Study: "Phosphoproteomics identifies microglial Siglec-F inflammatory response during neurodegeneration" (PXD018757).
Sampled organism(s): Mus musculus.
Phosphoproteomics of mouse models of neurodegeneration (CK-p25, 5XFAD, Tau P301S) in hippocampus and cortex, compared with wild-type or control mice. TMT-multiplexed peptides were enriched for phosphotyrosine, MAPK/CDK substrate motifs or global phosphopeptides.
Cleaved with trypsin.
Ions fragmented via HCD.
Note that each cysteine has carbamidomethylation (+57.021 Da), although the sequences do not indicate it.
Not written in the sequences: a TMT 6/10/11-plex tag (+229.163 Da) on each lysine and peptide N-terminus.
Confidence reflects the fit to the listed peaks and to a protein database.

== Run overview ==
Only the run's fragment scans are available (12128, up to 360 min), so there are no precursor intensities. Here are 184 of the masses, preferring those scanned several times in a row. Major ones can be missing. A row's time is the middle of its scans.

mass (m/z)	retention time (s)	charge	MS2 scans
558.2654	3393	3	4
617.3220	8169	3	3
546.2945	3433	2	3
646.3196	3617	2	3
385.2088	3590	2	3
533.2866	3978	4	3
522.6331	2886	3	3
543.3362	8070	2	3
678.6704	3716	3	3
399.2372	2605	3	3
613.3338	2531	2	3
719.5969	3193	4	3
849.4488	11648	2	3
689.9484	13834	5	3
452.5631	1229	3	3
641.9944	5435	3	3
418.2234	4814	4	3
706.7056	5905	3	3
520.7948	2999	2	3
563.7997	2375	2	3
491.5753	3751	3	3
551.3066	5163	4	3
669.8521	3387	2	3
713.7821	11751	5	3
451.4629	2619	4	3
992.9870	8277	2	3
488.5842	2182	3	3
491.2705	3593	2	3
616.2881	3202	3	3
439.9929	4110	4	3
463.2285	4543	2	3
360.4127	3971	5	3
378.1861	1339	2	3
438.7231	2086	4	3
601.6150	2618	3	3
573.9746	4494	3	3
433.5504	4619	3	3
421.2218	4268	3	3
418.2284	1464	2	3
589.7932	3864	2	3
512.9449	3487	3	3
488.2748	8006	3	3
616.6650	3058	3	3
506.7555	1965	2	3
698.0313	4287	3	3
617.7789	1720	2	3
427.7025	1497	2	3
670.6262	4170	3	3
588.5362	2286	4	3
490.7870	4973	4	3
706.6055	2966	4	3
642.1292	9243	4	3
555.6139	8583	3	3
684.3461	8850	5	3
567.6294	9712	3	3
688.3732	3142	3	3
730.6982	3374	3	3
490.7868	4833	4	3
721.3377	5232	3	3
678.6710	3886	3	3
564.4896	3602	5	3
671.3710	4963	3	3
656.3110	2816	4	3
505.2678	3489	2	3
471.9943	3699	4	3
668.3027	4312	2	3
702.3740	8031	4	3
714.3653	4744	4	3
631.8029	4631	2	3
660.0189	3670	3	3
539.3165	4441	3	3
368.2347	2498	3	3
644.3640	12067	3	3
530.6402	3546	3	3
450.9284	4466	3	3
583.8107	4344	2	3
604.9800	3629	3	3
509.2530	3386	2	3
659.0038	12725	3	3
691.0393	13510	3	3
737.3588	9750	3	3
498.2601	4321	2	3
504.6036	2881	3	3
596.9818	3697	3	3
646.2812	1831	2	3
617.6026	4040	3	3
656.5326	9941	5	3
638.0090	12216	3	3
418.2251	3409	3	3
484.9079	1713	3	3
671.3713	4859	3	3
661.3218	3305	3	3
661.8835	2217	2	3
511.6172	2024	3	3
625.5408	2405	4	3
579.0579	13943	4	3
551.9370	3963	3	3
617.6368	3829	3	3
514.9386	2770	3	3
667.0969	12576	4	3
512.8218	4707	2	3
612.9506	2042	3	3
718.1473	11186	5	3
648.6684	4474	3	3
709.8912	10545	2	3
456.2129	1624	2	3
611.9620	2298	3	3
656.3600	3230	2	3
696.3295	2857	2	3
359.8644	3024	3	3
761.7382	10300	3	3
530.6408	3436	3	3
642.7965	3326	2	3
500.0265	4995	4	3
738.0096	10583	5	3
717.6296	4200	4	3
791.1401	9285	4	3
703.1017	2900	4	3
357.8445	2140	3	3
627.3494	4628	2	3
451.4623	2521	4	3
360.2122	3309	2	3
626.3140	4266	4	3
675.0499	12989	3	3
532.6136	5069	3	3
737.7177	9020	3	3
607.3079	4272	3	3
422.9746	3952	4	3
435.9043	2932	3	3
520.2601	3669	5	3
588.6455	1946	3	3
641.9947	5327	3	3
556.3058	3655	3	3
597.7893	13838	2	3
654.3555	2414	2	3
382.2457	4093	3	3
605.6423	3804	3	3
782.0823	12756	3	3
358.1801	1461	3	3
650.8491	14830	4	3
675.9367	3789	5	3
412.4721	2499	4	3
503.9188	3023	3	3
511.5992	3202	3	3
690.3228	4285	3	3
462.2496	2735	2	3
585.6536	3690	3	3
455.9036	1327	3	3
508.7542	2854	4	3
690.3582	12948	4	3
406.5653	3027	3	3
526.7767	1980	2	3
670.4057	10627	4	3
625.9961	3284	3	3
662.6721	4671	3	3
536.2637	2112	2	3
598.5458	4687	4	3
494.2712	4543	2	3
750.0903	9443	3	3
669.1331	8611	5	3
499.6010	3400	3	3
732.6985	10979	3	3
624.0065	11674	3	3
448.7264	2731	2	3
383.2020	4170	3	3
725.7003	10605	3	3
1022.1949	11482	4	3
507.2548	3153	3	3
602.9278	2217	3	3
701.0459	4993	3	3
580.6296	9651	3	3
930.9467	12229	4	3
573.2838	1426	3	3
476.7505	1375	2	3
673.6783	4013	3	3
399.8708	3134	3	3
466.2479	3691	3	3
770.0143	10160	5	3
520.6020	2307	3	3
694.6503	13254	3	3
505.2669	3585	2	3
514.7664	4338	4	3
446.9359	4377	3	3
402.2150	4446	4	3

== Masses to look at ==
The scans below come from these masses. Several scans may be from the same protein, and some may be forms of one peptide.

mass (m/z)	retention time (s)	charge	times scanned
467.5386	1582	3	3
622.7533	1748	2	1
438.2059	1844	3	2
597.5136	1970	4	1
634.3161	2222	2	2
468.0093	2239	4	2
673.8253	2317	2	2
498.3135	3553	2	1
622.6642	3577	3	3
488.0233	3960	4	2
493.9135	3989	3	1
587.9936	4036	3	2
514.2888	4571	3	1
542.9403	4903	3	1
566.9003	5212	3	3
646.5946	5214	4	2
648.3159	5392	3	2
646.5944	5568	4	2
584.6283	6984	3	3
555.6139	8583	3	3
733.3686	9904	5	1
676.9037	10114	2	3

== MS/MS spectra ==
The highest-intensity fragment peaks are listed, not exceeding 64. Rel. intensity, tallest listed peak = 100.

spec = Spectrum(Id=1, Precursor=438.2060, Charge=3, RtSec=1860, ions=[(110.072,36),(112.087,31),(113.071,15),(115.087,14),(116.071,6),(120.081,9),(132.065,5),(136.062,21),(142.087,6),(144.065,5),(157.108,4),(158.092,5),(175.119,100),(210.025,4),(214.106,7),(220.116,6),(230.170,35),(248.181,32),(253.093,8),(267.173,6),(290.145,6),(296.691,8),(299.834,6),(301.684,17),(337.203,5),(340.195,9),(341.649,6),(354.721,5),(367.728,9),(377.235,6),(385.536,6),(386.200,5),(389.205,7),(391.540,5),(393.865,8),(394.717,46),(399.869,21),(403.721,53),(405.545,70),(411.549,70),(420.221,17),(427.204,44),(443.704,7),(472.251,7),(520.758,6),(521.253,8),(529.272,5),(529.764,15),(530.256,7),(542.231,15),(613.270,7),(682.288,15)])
Top hit: FRS[+79.9663]ADHDR (confident)
What each peak is:
y(1): 175.119
precursor-H3PO4+++: 405.545
b(5)-H3PO4++: 394.717
y(3): 427.204
imm. H: 110.072
whole tag: 230.170
imm. R-NH3: 112.087
b(3)-H3PO4++: 301.684
y(4): 542.231
y(6)-H3PO4: 682.288
imm. F: 120.081
internal DH: 253.093
y(3)++: 214.106
y(5): 613.270
b(5)++: 443.704
b(2)++: 267.173
y(2): 290.145
y(6)-H3PO4++: 341.649
b(1): 377.235
b(7)-H3PO4++: 520.758
b(4)-H3PO4++: 337.203
y(1)-NH3: 158.092
y(1)-H2O: 157.108

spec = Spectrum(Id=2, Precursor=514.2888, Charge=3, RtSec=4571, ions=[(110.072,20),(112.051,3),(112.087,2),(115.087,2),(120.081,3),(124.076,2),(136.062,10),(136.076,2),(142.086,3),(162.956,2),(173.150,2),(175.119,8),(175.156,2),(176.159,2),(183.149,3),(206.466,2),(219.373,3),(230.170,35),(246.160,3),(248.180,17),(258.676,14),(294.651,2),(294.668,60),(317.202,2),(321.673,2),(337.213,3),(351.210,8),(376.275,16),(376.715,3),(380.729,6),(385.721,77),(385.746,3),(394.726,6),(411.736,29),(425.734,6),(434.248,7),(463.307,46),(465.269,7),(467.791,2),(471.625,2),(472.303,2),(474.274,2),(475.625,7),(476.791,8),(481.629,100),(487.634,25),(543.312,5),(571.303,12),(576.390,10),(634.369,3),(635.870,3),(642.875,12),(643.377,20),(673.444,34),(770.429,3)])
Top hit: SRDLS[+79.9663]PISK (confident)
What each peak is:
precursor-H3PO4+++: 481.629
b(5)-H3PO4++: 385.721
b(3)++: 294.668
y(2): 463.307
whole tag: 230.170
y(4): 673.444
y(1): 376.275
b(3)-NH3: 571.303
y(3): 576.390
b(4)++: 351.210
b(6)-H3PO4++: 434.248
b(5)-H3PO4: 770.429
imm. R-NH3: 112.087
b(1): 317.202

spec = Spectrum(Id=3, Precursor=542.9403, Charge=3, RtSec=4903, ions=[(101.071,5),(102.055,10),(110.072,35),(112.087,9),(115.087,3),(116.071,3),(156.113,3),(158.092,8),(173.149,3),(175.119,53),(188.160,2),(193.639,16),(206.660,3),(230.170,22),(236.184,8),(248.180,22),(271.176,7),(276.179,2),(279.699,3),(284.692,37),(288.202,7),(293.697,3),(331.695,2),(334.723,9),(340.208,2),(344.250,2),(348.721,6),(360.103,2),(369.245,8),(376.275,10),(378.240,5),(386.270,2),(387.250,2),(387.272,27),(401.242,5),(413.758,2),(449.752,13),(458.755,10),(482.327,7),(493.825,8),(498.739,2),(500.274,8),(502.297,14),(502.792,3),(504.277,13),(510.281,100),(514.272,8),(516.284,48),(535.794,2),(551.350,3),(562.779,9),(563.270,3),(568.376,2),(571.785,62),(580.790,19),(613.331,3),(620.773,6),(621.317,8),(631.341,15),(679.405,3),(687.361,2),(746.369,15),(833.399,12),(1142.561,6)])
Top hit: RLS[+79.9663]QSDEDVIR (confident)
What each peak is:
precursor-H3PO4+++: 510.281
b(8)-H3PO4++: 571.785
y(1): 175.119
b(3)-H3PO4++: 284.692
y(3): 387.272
whole tag: 230.170
b(1)++: 193.639
y(6): 746.369
y(5): 631.341
y(4): 502.297
b(6)-H3PO4++: 449.752
y(7): 833.399
imm. E: 102.055
imm. R-NH3: 112.087
y(1)-NH3: 158.092
b(7)-H3PO4++: 514.272
b(9)-H3PO4++: 621.317
y(2): 288.202
y(2)-NH3: 271.176
b(2)-NH3: 482.327
b(8)-H3PO4: 1142.561
b(8)++: 620.773
b(4)-H3PO4++: 348.721
imm. Q: 101.071
y(5)-H2O: 613.331
b(6)++: 498.739
b(1): 386.270
b(3)-H3PO4: 568.376
internal DED: 360.103

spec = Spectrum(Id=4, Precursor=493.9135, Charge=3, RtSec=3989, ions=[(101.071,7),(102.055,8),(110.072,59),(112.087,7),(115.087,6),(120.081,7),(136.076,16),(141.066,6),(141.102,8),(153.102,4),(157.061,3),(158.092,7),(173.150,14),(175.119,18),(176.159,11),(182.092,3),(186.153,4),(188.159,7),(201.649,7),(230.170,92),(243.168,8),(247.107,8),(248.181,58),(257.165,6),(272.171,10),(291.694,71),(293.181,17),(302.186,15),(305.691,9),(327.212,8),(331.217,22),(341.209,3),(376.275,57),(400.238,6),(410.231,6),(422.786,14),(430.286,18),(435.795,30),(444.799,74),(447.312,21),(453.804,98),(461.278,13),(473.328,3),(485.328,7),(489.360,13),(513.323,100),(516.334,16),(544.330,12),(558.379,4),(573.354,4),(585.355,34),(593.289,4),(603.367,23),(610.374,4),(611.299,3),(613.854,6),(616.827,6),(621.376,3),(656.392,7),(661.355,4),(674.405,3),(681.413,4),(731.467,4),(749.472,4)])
Top hit: TVT[+79.9663]PASS[+79.9663]AK (probable) or TVT[+79.9663]PAS[+79.9663]SAK (unlikely)
What each peak is, taking the likeliest candidate:
b(3)-H3PO4: 513.323
whole tag: 230.170
y(1): 376.275
y(4)-H3PO4: 603.367
b(1): 331.217
y(2): 447.312
b(2): 430.286
y(3)-H3PO4: 516.334
y(4)-H3PO4++: 302.186
b(4)-H3PO4: 610.374
b(5)-H3PO4: 681.413
b(3)-H2O: 593.289
b(3): 611.299
y(5)-H3PO4: 674.405

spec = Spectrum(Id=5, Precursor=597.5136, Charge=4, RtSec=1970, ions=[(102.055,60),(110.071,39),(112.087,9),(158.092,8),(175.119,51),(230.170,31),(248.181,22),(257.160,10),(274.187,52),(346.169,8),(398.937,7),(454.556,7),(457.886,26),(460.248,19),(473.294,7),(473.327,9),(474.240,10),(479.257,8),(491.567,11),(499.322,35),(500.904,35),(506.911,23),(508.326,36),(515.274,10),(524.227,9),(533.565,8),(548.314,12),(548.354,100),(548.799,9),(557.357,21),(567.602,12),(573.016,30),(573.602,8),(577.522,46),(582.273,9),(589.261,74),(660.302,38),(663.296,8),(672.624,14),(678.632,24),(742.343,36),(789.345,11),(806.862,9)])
Top hit: EDDAES[+79.9663]GGRRSEAEEGEVR (possible) or EDDAESGGRRS[+79.9663]EAEEGEVR (possible)
What each peak is, taking the likeliest candidate:
b(3): 589.261
imm. E: 102.055
y(2): 274.187
y(1): 175.119
b(4): 660.302
whole tag: 230.170
precursor-H3PO4++++: 573.016
y(4): 460.248
b(5): 789.345
y(2)-NH3: 257.160
b(2): 474.240
imm. R-NH3: 112.087
y(1)-NH3: 158.092

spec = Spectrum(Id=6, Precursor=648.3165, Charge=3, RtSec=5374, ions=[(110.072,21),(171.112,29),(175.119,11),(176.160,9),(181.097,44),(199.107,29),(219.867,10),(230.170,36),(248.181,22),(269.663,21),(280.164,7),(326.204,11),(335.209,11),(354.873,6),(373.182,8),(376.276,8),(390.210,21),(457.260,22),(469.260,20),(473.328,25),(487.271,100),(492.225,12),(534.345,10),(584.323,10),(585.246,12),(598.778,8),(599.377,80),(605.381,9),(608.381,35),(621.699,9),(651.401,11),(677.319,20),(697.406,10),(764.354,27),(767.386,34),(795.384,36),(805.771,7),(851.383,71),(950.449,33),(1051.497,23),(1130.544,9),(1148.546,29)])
Top hit: SST[+79.9663]PLPTVSSSAENTR (possible) or SS[+79.9663]TPLPTVSSSAENTR (unlikely) or S[+79.9663]STPLPTVSSSAENTR (unlikely)
What each peak is, taking the likeliest candidate:
b(3)-H3PO4: 487.271
y(8): 851.383
internal PT-H2O: 181.097
whole tag: 230.170
b(5): 795.384
a(5): 767.386
y(9): 950.449
y(11): 1148.546
internal PT-CO: 171.112
internal PT: 199.107
y(7): 764.354
y(10): 1051.497
y(3): 390.210
y(6): 677.319
b(3): 585.246
y(1): 175.119
b(4)-H3PO4: 584.323
b(5)-H3PO4: 697.406
y(11)-H2O: 1130.544
y(3)-NH3: 373.182

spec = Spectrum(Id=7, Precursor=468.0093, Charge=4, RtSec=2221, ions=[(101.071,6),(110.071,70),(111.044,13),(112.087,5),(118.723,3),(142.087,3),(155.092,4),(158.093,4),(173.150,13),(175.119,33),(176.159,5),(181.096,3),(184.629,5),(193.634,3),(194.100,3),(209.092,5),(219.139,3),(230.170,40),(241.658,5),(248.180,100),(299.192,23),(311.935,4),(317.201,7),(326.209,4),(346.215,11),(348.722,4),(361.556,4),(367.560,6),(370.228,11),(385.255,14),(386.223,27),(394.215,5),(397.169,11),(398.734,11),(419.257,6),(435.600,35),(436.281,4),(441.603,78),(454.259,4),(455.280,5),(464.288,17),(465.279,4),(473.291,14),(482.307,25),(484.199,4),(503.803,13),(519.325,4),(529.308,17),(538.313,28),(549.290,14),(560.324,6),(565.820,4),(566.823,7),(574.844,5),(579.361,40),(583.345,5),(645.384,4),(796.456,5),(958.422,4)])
Top hit: SS[+79.9663]PSKHQPPPIR (possible) or S[+79.9663]SPSKHQPPPIR (unlikely)
What each peak is, taking the likeliest candidate:
imm. H: 110.071
whole tag: 230.170
y(5): 579.361
y(1): 175.119
b(2)-H3PO4: 386.223
y(4): 482.307
b(5)-H3PO4++: 464.288
y(3): 385.255
b(1): 317.201
imm. Q: 101.071
y(4)++: 241.658
imm. R-NH3: 112.087
y(1)-NH3: 158.093
y(4)-NH3: 465.279
b(2): 484.199

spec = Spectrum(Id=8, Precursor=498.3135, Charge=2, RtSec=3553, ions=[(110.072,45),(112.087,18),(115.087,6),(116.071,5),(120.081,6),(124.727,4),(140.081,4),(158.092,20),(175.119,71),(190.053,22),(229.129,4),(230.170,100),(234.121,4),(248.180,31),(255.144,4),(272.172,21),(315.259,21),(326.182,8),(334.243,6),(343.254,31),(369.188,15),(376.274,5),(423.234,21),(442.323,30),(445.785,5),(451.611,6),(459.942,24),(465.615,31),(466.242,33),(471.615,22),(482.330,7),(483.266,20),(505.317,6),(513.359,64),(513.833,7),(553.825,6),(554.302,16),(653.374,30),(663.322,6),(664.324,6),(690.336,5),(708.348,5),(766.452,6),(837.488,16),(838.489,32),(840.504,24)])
Top hit: IVAPPGGR (confident)
What each peak is:
whole tag: 230.170
y(1): 175.119
b(3): 513.359
y(5)-NH3: 466.242
b(1): 343.254
b(2): 442.323
y(7): 653.374
a(1): 315.259
y(5): 483.266
y(1)-NH3: 158.092
imm. R-NH3: 112.087
y(6): 554.302
y(4)-NH3: 369.188

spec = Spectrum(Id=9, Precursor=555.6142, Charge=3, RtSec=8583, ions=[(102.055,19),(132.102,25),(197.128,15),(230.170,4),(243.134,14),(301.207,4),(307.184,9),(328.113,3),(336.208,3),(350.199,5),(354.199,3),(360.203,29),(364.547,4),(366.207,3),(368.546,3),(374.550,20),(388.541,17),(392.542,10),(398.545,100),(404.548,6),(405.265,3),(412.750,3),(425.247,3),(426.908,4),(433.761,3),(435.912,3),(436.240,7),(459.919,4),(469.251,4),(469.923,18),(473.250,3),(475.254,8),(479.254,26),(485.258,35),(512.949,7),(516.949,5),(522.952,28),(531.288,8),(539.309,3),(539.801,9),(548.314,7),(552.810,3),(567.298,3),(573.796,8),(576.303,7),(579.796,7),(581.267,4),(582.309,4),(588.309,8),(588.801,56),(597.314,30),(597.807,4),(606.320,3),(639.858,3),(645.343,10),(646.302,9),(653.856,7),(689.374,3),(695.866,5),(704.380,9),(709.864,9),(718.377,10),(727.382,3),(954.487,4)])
Top hit: AS[+79.9663]SRPRPDDLEI (possible) or ASS[+79.9663]RPRPDDLEI (unlikely)
What each peak is, taking the likeliest candidate:
b(9)-H3PO4++: 597.314
precursor-H3PO4+++: 522.952
y(1): 132.102
imm. E: 102.055
y(2)-H2O: 243.134
b(11)-H3PO4++: 718.377
b(8)-H3PO4++: 539.801
b(9)++: 646.302
b(4)-H3PO4++: 307.184
b(10)-H3PO4++: 653.856
y(8): 954.487
b(1): 301.207
whole tag: 230.170
internal PRPDD: 581.267
internal PDD: 328.113
b(6)-H3PO4++: 433.761

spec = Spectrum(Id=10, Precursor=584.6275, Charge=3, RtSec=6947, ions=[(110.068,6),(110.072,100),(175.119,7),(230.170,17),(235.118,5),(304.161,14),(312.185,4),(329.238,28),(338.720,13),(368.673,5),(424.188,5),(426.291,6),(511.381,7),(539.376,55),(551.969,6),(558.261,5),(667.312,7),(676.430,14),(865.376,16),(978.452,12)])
Top hit: VPLHLES[+79.9663]PHEER (confident)
What each peak is:
imm. H: 110.072
b(3): 539.376
b(1): 329.238
whole tag: 230.170
y(7)-H3PO4: 865.376
b(4): 676.430
y(2): 304.161
b(4)++: 338.720
a(3): 511.381
y(1): 175.119
y(5): 667.312
precursor-H3PO4+++: 551.969
b(2): 426.291
y(9)-H3PO4++: 558.261
internal PH: 235.118
y(6)-H3PO4++: 368.673

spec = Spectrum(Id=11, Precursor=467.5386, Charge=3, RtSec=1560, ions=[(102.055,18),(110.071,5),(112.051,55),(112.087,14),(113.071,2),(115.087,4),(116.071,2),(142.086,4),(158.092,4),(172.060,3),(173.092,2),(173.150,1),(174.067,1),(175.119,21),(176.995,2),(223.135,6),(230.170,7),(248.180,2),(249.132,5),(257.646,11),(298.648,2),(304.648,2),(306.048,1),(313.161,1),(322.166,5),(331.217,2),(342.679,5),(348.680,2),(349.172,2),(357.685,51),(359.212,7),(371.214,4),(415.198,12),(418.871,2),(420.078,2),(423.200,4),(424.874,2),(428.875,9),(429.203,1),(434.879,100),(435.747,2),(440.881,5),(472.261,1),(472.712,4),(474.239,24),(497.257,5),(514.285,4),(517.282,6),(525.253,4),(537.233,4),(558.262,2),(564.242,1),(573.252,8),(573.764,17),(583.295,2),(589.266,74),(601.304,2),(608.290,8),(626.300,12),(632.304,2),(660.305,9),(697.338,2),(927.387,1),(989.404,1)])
Top hit: EDDAES[+79.9663]GGRR (confident)
What each peak is:
precursor-H3PO4+++: 434.879
b(3): 589.266
y(7)-H3PO4++: 357.685
b(2): 474.239
y(1): 175.119
imm. E: 102.055
imm. R-NH3: 112.087
y(8)-H3PO4++: 415.198
y(5)-H3PO4++: 257.646
b(4): 660.305
whole tag: 230.170
b(1): 359.212
y(4)++: 223.135
y(6)-H3PO4++: 322.166
y(9)-H3PO4++: 472.712
y(1)-NH3: 158.092
y(3)-NH3: 371.214
y(5)-H3PO4: 514.285
y(2): 331.217
a(4): 632.304

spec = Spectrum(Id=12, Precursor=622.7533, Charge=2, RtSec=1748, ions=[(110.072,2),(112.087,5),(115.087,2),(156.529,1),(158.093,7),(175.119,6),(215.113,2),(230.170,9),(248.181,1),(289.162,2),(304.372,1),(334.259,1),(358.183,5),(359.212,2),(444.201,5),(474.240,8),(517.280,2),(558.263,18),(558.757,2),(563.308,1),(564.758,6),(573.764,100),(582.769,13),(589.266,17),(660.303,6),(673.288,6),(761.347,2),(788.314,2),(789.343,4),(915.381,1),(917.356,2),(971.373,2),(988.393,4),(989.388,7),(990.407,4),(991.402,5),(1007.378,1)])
Compared with scan 11, this peptide measures about 156.10 Da lighter. Recurring here: scan 11's b(1), b(2), b(3), b(4) and y(1).
Top hit: EDDAES[+79.9663]GGR (confident)
What each peak is:
precursor-H3PO4++: 573.764
y(6)-H3PO4: 558.263
b(3): 589.266
whole tag: 230.170
b(2): 474.240
y(1)-NH3: 158.093
y(1): 175.119
y(7)-H3PO4: 673.288
b(4): 660.303
y(4)-H3PO4: 358.183
imm. R-NH3: 112.087
b(5): 789.343
y(3): 289.162
y(8)-H3PO4: 788.314
b(1): 359.212
y(2)-NH3: 215.113
a(5): 761.347
b(7)-H3PO4: 915.381

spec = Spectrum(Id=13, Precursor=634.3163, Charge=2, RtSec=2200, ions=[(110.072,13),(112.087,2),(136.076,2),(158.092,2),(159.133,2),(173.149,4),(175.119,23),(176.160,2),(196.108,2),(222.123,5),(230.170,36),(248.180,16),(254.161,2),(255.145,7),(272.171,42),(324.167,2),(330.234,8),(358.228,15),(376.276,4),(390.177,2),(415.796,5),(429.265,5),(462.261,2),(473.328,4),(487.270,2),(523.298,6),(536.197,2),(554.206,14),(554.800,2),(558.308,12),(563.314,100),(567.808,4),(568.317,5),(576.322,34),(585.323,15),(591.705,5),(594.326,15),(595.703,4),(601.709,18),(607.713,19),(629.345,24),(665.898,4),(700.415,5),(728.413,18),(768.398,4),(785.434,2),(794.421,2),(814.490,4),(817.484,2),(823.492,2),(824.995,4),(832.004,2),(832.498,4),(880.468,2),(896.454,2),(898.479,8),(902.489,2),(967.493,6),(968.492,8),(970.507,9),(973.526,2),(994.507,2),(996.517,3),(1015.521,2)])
Top hit: QAEAVTS[+79.9663]PR (confident)
What each peak is:
y(2): 272.171
whole tag: 230.170
b(4): 629.345
y(1): 175.119
b(5): 728.413
precursor-H3PO4++: 585.323
b(1): 358.228
b(3): 558.308
b(7)-H3PO4: 898.479
a(1): 330.234
y(2)-NH3: 255.145
b(2): 429.265
a(5): 700.415
imm. R-NH3: 112.087
y(2)-H2O: 254.161
y(1)-NH3: 158.092

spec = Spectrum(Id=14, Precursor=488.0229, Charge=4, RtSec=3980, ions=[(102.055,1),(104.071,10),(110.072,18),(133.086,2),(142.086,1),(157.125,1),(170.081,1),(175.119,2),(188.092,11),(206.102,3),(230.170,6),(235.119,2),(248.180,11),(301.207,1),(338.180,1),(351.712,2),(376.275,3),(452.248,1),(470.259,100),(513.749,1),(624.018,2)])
Top hit: unidentified

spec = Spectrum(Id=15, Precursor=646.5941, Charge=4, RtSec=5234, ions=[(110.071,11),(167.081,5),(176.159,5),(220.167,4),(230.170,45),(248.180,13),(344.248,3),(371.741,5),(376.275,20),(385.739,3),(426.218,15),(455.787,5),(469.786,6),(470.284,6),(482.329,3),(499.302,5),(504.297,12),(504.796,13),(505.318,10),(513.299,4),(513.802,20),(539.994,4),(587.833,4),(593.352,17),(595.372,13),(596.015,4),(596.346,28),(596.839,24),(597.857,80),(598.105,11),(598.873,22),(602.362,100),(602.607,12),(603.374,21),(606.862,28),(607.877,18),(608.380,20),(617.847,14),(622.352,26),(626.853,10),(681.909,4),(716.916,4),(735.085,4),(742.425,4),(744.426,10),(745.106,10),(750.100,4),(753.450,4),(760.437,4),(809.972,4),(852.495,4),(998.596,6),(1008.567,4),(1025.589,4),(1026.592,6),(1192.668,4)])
Top hit: RLPSSPASPS[+79.9663]PKGT[+79.9663]PEK (probable) or RLPSSPAS[+79.9663]PS[+79.9663]PKGTPEK (unlikely)
What each peak is, taking the likeliest candidate:
y(3): 602.362
whole tag: 230.170
b(10)-H3PO4++: 596.346
y(7)-H3PO4++: 598.873
y(1): 376.275
b(8)-H2O++ isotope: 504.796
b(8)-H2O++: 504.297
y(2): 505.318
b(7)++ isotope: 470.284
b(7)++: 469.786
b(5)-NH3: 753.450
b(8): 1025.589
b(8)-NH3: 1008.567
y(5)-H3PO4: 742.425
b(8)++: 513.299
b(2)-NH3: 482.329
b(5)++: 385.739

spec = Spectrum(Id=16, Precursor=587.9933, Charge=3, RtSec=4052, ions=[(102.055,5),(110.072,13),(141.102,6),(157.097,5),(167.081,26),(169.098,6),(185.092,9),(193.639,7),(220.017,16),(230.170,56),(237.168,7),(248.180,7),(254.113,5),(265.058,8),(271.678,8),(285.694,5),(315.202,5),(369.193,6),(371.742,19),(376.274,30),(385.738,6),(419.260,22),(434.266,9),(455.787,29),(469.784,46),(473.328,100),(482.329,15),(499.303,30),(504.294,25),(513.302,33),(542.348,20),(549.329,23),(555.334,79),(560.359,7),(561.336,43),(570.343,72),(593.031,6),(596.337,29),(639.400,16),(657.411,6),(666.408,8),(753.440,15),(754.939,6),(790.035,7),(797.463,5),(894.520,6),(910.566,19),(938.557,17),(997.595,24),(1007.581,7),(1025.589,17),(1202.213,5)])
Relative to scan 15, the neutral mass is about 821.39 Da lighter. The peaks in common include scan 15's b(5)++, b(7)++, b(8), b(8)++ and y(1).
Top hit: RLPSSPASPS[+79.9663]PK (probable)
What each peak is:
y(2): 473.328
precursor-H3PO4+++: 555.334
whole tag: 230.170
b(7)++: 469.784
b(8)++: 513.302
y(1): 376.274
b(10)-H3PO4++: 596.337
internal PS-H2O: 167.081
b(8)-H2O++: 504.294
a(8): 997.595
y(3)-H3PO4: 542.348
a(7): 910.566
b(7): 938.557
b(8): 1025.589
y(4)-H3PO4: 639.400
b(5)-NH3: 753.440
b(2)-NH3: 482.329
internal PS: 185.092
b(6)++: 434.266
internal PS[+79.9663]: 265.058
y(3)-H3PO4++: 271.678
b(4)-NH3: 666.408
y(2)++: 237.168
b(8)-H2O: 1007.581
b(1)++: 193.639
internal PA-CO: 141.102
y(7)-H3PO4: 894.520
b(5)++: 385.738
y(4)++: 369.193
internal PA: 169.098
y(6)-H3PO4: 797.463
internal PS-CO: 157.097

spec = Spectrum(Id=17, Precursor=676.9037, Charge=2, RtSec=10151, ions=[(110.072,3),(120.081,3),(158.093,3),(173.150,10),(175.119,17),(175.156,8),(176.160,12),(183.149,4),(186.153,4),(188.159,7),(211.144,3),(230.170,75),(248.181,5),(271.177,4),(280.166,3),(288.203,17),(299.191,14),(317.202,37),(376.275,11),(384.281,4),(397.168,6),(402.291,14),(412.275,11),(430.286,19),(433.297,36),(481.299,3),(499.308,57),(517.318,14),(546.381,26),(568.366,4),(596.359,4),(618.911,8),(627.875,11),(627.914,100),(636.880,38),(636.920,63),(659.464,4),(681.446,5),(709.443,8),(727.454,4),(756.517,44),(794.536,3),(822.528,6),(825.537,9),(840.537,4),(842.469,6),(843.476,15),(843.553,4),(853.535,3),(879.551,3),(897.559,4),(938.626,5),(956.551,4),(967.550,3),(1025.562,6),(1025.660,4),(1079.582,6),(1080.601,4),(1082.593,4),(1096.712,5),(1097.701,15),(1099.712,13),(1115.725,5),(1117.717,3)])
Top hit: SLS[+79.9663]PIIGK (confident)
What each peak is:
precursor-H3PO4++: 627.914
whole tag: 230.170
b(3)-H3PO4: 499.308
y(5): 756.517
b(1): 317.202
y(2): 433.297
y(3): 546.381
b(2): 430.286
a(2): 402.291
y(1): 376.275
b(2)-H2O: 412.275
y(6)-H3PO4: 825.537
b(5)-H3PO4: 709.443
b(6)-H3PO4: 822.528
y(7)-H3PO4: 938.626
b(4)-H3PO4: 596.359
y(4): 659.464
internal PI-CO: 183.149
internal PI: 211.144
b(7)-H3PO4: 879.551

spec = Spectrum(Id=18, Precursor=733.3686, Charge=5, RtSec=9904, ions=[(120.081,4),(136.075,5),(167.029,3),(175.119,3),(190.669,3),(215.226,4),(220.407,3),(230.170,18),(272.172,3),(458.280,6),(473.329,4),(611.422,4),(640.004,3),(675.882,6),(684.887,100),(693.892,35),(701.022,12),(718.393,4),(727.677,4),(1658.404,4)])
Top hit: no reliable match

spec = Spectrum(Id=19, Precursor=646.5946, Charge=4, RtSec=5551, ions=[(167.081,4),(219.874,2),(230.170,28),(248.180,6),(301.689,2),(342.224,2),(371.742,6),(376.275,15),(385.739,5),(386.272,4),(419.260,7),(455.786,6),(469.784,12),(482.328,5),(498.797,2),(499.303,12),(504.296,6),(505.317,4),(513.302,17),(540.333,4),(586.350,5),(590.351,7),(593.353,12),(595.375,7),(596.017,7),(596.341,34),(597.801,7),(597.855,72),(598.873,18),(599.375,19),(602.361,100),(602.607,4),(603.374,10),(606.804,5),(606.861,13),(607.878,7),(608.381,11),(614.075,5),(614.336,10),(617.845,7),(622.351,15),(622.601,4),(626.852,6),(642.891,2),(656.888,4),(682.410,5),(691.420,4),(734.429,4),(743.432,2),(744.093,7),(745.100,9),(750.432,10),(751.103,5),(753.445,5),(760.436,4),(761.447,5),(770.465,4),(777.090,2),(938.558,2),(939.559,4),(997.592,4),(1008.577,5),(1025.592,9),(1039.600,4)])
The same precursor as scan 15, but 5 min later. Shared peaks include scan 15's b(5)++, b(7)++, b(8), b(8)++, y(1) and y(2).
Top hit: RLPSSPASPS[+79.9663]PKGT[+79.9663]PEK (probable) or RLPSSPAS[+79.9663]PS[+79.9663]PKGTPEK (unlikely)
What each peak is, taking the likeliest candidate:
b(10)-H3PO4++: 596.341
whole tag: 230.170
y(7)-H3PO4++ isotope: 599.375
y(7)-H3PO4++: 598.873
b(8)++: 513.302
y(1): 376.275
b(7)++: 469.784
b(8): 1025.592
b(8)-H2O++: 504.296
b(2)-NH3: 482.328
b(5)-NH3: 753.445
b(5)++: 385.739
y(2): 505.317
b(5): 770.465
a(8): 997.592
b(1): 386.272
y(3)++: 301.689
b(4)++: 342.224
b(7): 938.558

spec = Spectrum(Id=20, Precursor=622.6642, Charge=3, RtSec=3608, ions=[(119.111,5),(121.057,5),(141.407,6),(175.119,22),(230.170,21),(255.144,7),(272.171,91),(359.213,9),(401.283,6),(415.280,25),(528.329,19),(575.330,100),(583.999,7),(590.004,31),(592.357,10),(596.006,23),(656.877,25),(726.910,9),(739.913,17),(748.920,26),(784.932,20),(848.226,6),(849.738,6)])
Top hit: ELKPEQETT[+79.9663]PR (probable) or ELKPEQET[+79.9663]TPR (unlikely)
What each peak is, taking the likeliest candidate:
y(2): 272.171
precursor-H3PO4+++: 590.004
b(9)-H3PO4++: 748.920
b(7)++: 656.877
b(3)++: 415.280
y(1): 175.119
whole tag: 230.170
b(5)++: 528.329
b(6)++: 592.357
b(1): 359.213
y(2)-NH3: 255.144

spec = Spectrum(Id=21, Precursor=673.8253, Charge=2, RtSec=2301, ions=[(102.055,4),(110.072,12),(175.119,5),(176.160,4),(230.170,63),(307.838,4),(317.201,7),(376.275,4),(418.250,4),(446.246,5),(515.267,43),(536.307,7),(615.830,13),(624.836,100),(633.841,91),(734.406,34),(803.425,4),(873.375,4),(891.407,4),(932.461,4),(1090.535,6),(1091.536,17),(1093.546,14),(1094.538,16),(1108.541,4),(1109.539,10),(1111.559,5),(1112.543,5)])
Top hit: SES[+79.9663]PTCK (confident)
What each peak is:
precursor-H3PO4++: 624.836
whole tag: 230.170
b(3)-H3PO4: 515.267
y(4): 734.406
b(1): 317.201
y(2): 536.307
b(2): 446.246
y(5)-H3PO4: 803.425
a(2): 418.250
y(1): 376.275
y(6)-H3PO4: 932.461
imm. E: 102.055

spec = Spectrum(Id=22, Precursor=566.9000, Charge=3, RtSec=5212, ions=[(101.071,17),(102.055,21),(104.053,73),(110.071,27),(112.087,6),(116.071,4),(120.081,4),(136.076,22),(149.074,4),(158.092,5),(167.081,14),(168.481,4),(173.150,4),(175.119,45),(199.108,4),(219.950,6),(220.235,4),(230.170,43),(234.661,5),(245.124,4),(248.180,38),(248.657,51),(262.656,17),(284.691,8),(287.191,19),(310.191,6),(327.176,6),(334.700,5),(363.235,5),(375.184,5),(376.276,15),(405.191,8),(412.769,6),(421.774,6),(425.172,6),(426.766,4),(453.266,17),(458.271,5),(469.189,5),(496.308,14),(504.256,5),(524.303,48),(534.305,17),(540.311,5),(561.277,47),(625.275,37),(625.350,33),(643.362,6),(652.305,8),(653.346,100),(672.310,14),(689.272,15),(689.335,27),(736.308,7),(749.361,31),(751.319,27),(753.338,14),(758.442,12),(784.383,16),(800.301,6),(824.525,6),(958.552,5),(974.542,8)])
Top hit: GPS[+79.9663]AEMQGYM[+15.9949]M[+15.9949]R (confident)
What each peak is:
b(5)-H3PO4: 653.346
imm. M: 104.053
b(4)-H3PO4: 524.303
y(1): 175.119
whole tag: 230.170
y(5)-CH4SO: 625.275
b(5): 751.319
imm. Y: 136.076
imm. E: 102.055
b(1): 287.191
imm. Q: 101.071
b(3)-H3PO4: 453.266
b(6)-H3PO4: 784.383
y(5): 689.272
y(6)-CH4SO: 753.338
y(3)-CH4SO: 405.191
y(6)-NH3: 800.301
imm. R-NH3: 112.087
y(3): 469.189
y(1)-NH3: 158.092

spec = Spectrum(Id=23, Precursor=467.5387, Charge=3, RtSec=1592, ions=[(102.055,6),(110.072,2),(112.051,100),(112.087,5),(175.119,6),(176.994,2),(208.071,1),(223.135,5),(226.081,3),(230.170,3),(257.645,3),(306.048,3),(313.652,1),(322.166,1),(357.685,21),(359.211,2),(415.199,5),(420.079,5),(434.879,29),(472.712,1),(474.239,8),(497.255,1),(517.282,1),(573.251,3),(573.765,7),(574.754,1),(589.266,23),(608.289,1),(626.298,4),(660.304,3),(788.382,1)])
The same precursor as scan 11. The peaks in common include scan 11's b(1), b(2), b(3), b(4), y(1) and y(4)++.
Top hit: EDDAES[+79.9663]GGRR (confident)
What each peak is:
precursor-H3PO4+++: 434.879
b(3): 589.266
y(7)-H3PO4++: 357.685
b(2): 474.239
y(1): 175.119
imm. E: 102.055
y(8)-H3PO4++: 415.199
imm. R-NH3: 112.087
y(4)++: 223.135
b(4): 660.304
y(5)-H3PO4++: 257.645
whole tag: 230.170
b(1): 359.211
y(6)-H3PO4++: 322.166
y(9)-H3PO4++: 472.712

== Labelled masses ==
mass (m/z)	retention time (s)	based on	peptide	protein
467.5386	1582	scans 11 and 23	EDDAES[+79.9663]GGRR	Epb41l1
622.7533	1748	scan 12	EDDAES[+79.9663]GGR	Epb41l1
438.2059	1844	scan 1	FRS[+79.9663]ADHDR	Syngap1
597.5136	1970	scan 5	EDDAES[+79.9663]GGRRSEAEEGEVR (site uncertain)	Epb41l1
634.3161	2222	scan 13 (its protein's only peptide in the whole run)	QAEAVTS[+79.9663]PR	Th (rests on one peptide)
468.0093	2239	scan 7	SS[+79.9663]PSKHQPPPIR (site uncertain)	Crmp1
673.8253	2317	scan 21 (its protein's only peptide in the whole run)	SES[+79.9663]PTCK	Fxyd7 (rests on one peptide)
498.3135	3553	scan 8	IVAPPGGR	Dpysl2 (or a close relative)
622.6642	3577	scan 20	ELKPEQETT[+79.9663]PR (site uncertain)	Epb41l1
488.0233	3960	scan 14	unknown	-
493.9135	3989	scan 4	TVT[+79.9663]PASS[+79.9663]AK (site uncertain)	Dpysl2
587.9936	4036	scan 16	RLPSSPASPS[+79.9663]PK	Epb41l1
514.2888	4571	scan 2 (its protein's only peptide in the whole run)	SRDLS[+79.9663]PISK	Cacng3 (rests on one peptide)
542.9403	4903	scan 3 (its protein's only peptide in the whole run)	RLS[+79.9663]QSDEDVIR	Wdr26 (rests on one peptide)
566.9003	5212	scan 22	GPS[+79.9663]AEMQGYM[+15.9949]M[+15.9949]R	Syngap1
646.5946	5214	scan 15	RLPSSPASPS[+79.9663]PKGT[+79.9663]PEK (site uncertain)	Epb41l1
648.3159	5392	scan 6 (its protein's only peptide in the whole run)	SST[+79.9663]PLPTVSSSAENTR (site uncertain)	Tmpo (rests on one peptide)
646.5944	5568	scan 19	RLPSSPASPS[+79.9663]PKGT[+79.9663]PEK (site uncertain)	Epb41l1
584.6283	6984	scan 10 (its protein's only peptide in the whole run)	VPLHLES[+79.9663]PHEER	Dgkh (rests on one peptide)
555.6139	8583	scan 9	AS[+79.9663]SRPRPDDLEI (site uncertain)	Gja1
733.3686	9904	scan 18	unknown	-
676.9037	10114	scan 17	SLS[+79.9663]PIIGK	Epb41l1

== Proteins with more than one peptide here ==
- Scans 1 and 22: 2 peptides of Ras/Rap GTPase-activating protein SynGAP (Syngap1, F6SEU4). These scans cover residues 163-170 and 750-761 of its 1340 residues.
- Scans 4 and 8: 2 peptides of Dihydropyrimidinase-related protein 2 (Dpysl2, O08553). These scans cover residues 512-520 and 558-565 of its 572 residues. 1 of the peptides could also come from a close relative.
- Scans 5, 11, 12, 15, 16, 17, 19, 20 and 23: 7 peptides of Band 4.1-like protein 1 (Epb41l1, Q9Z2H5). These scans cover residues 456-474, 481-491, 537-553 and 780-787 of its 879 residues.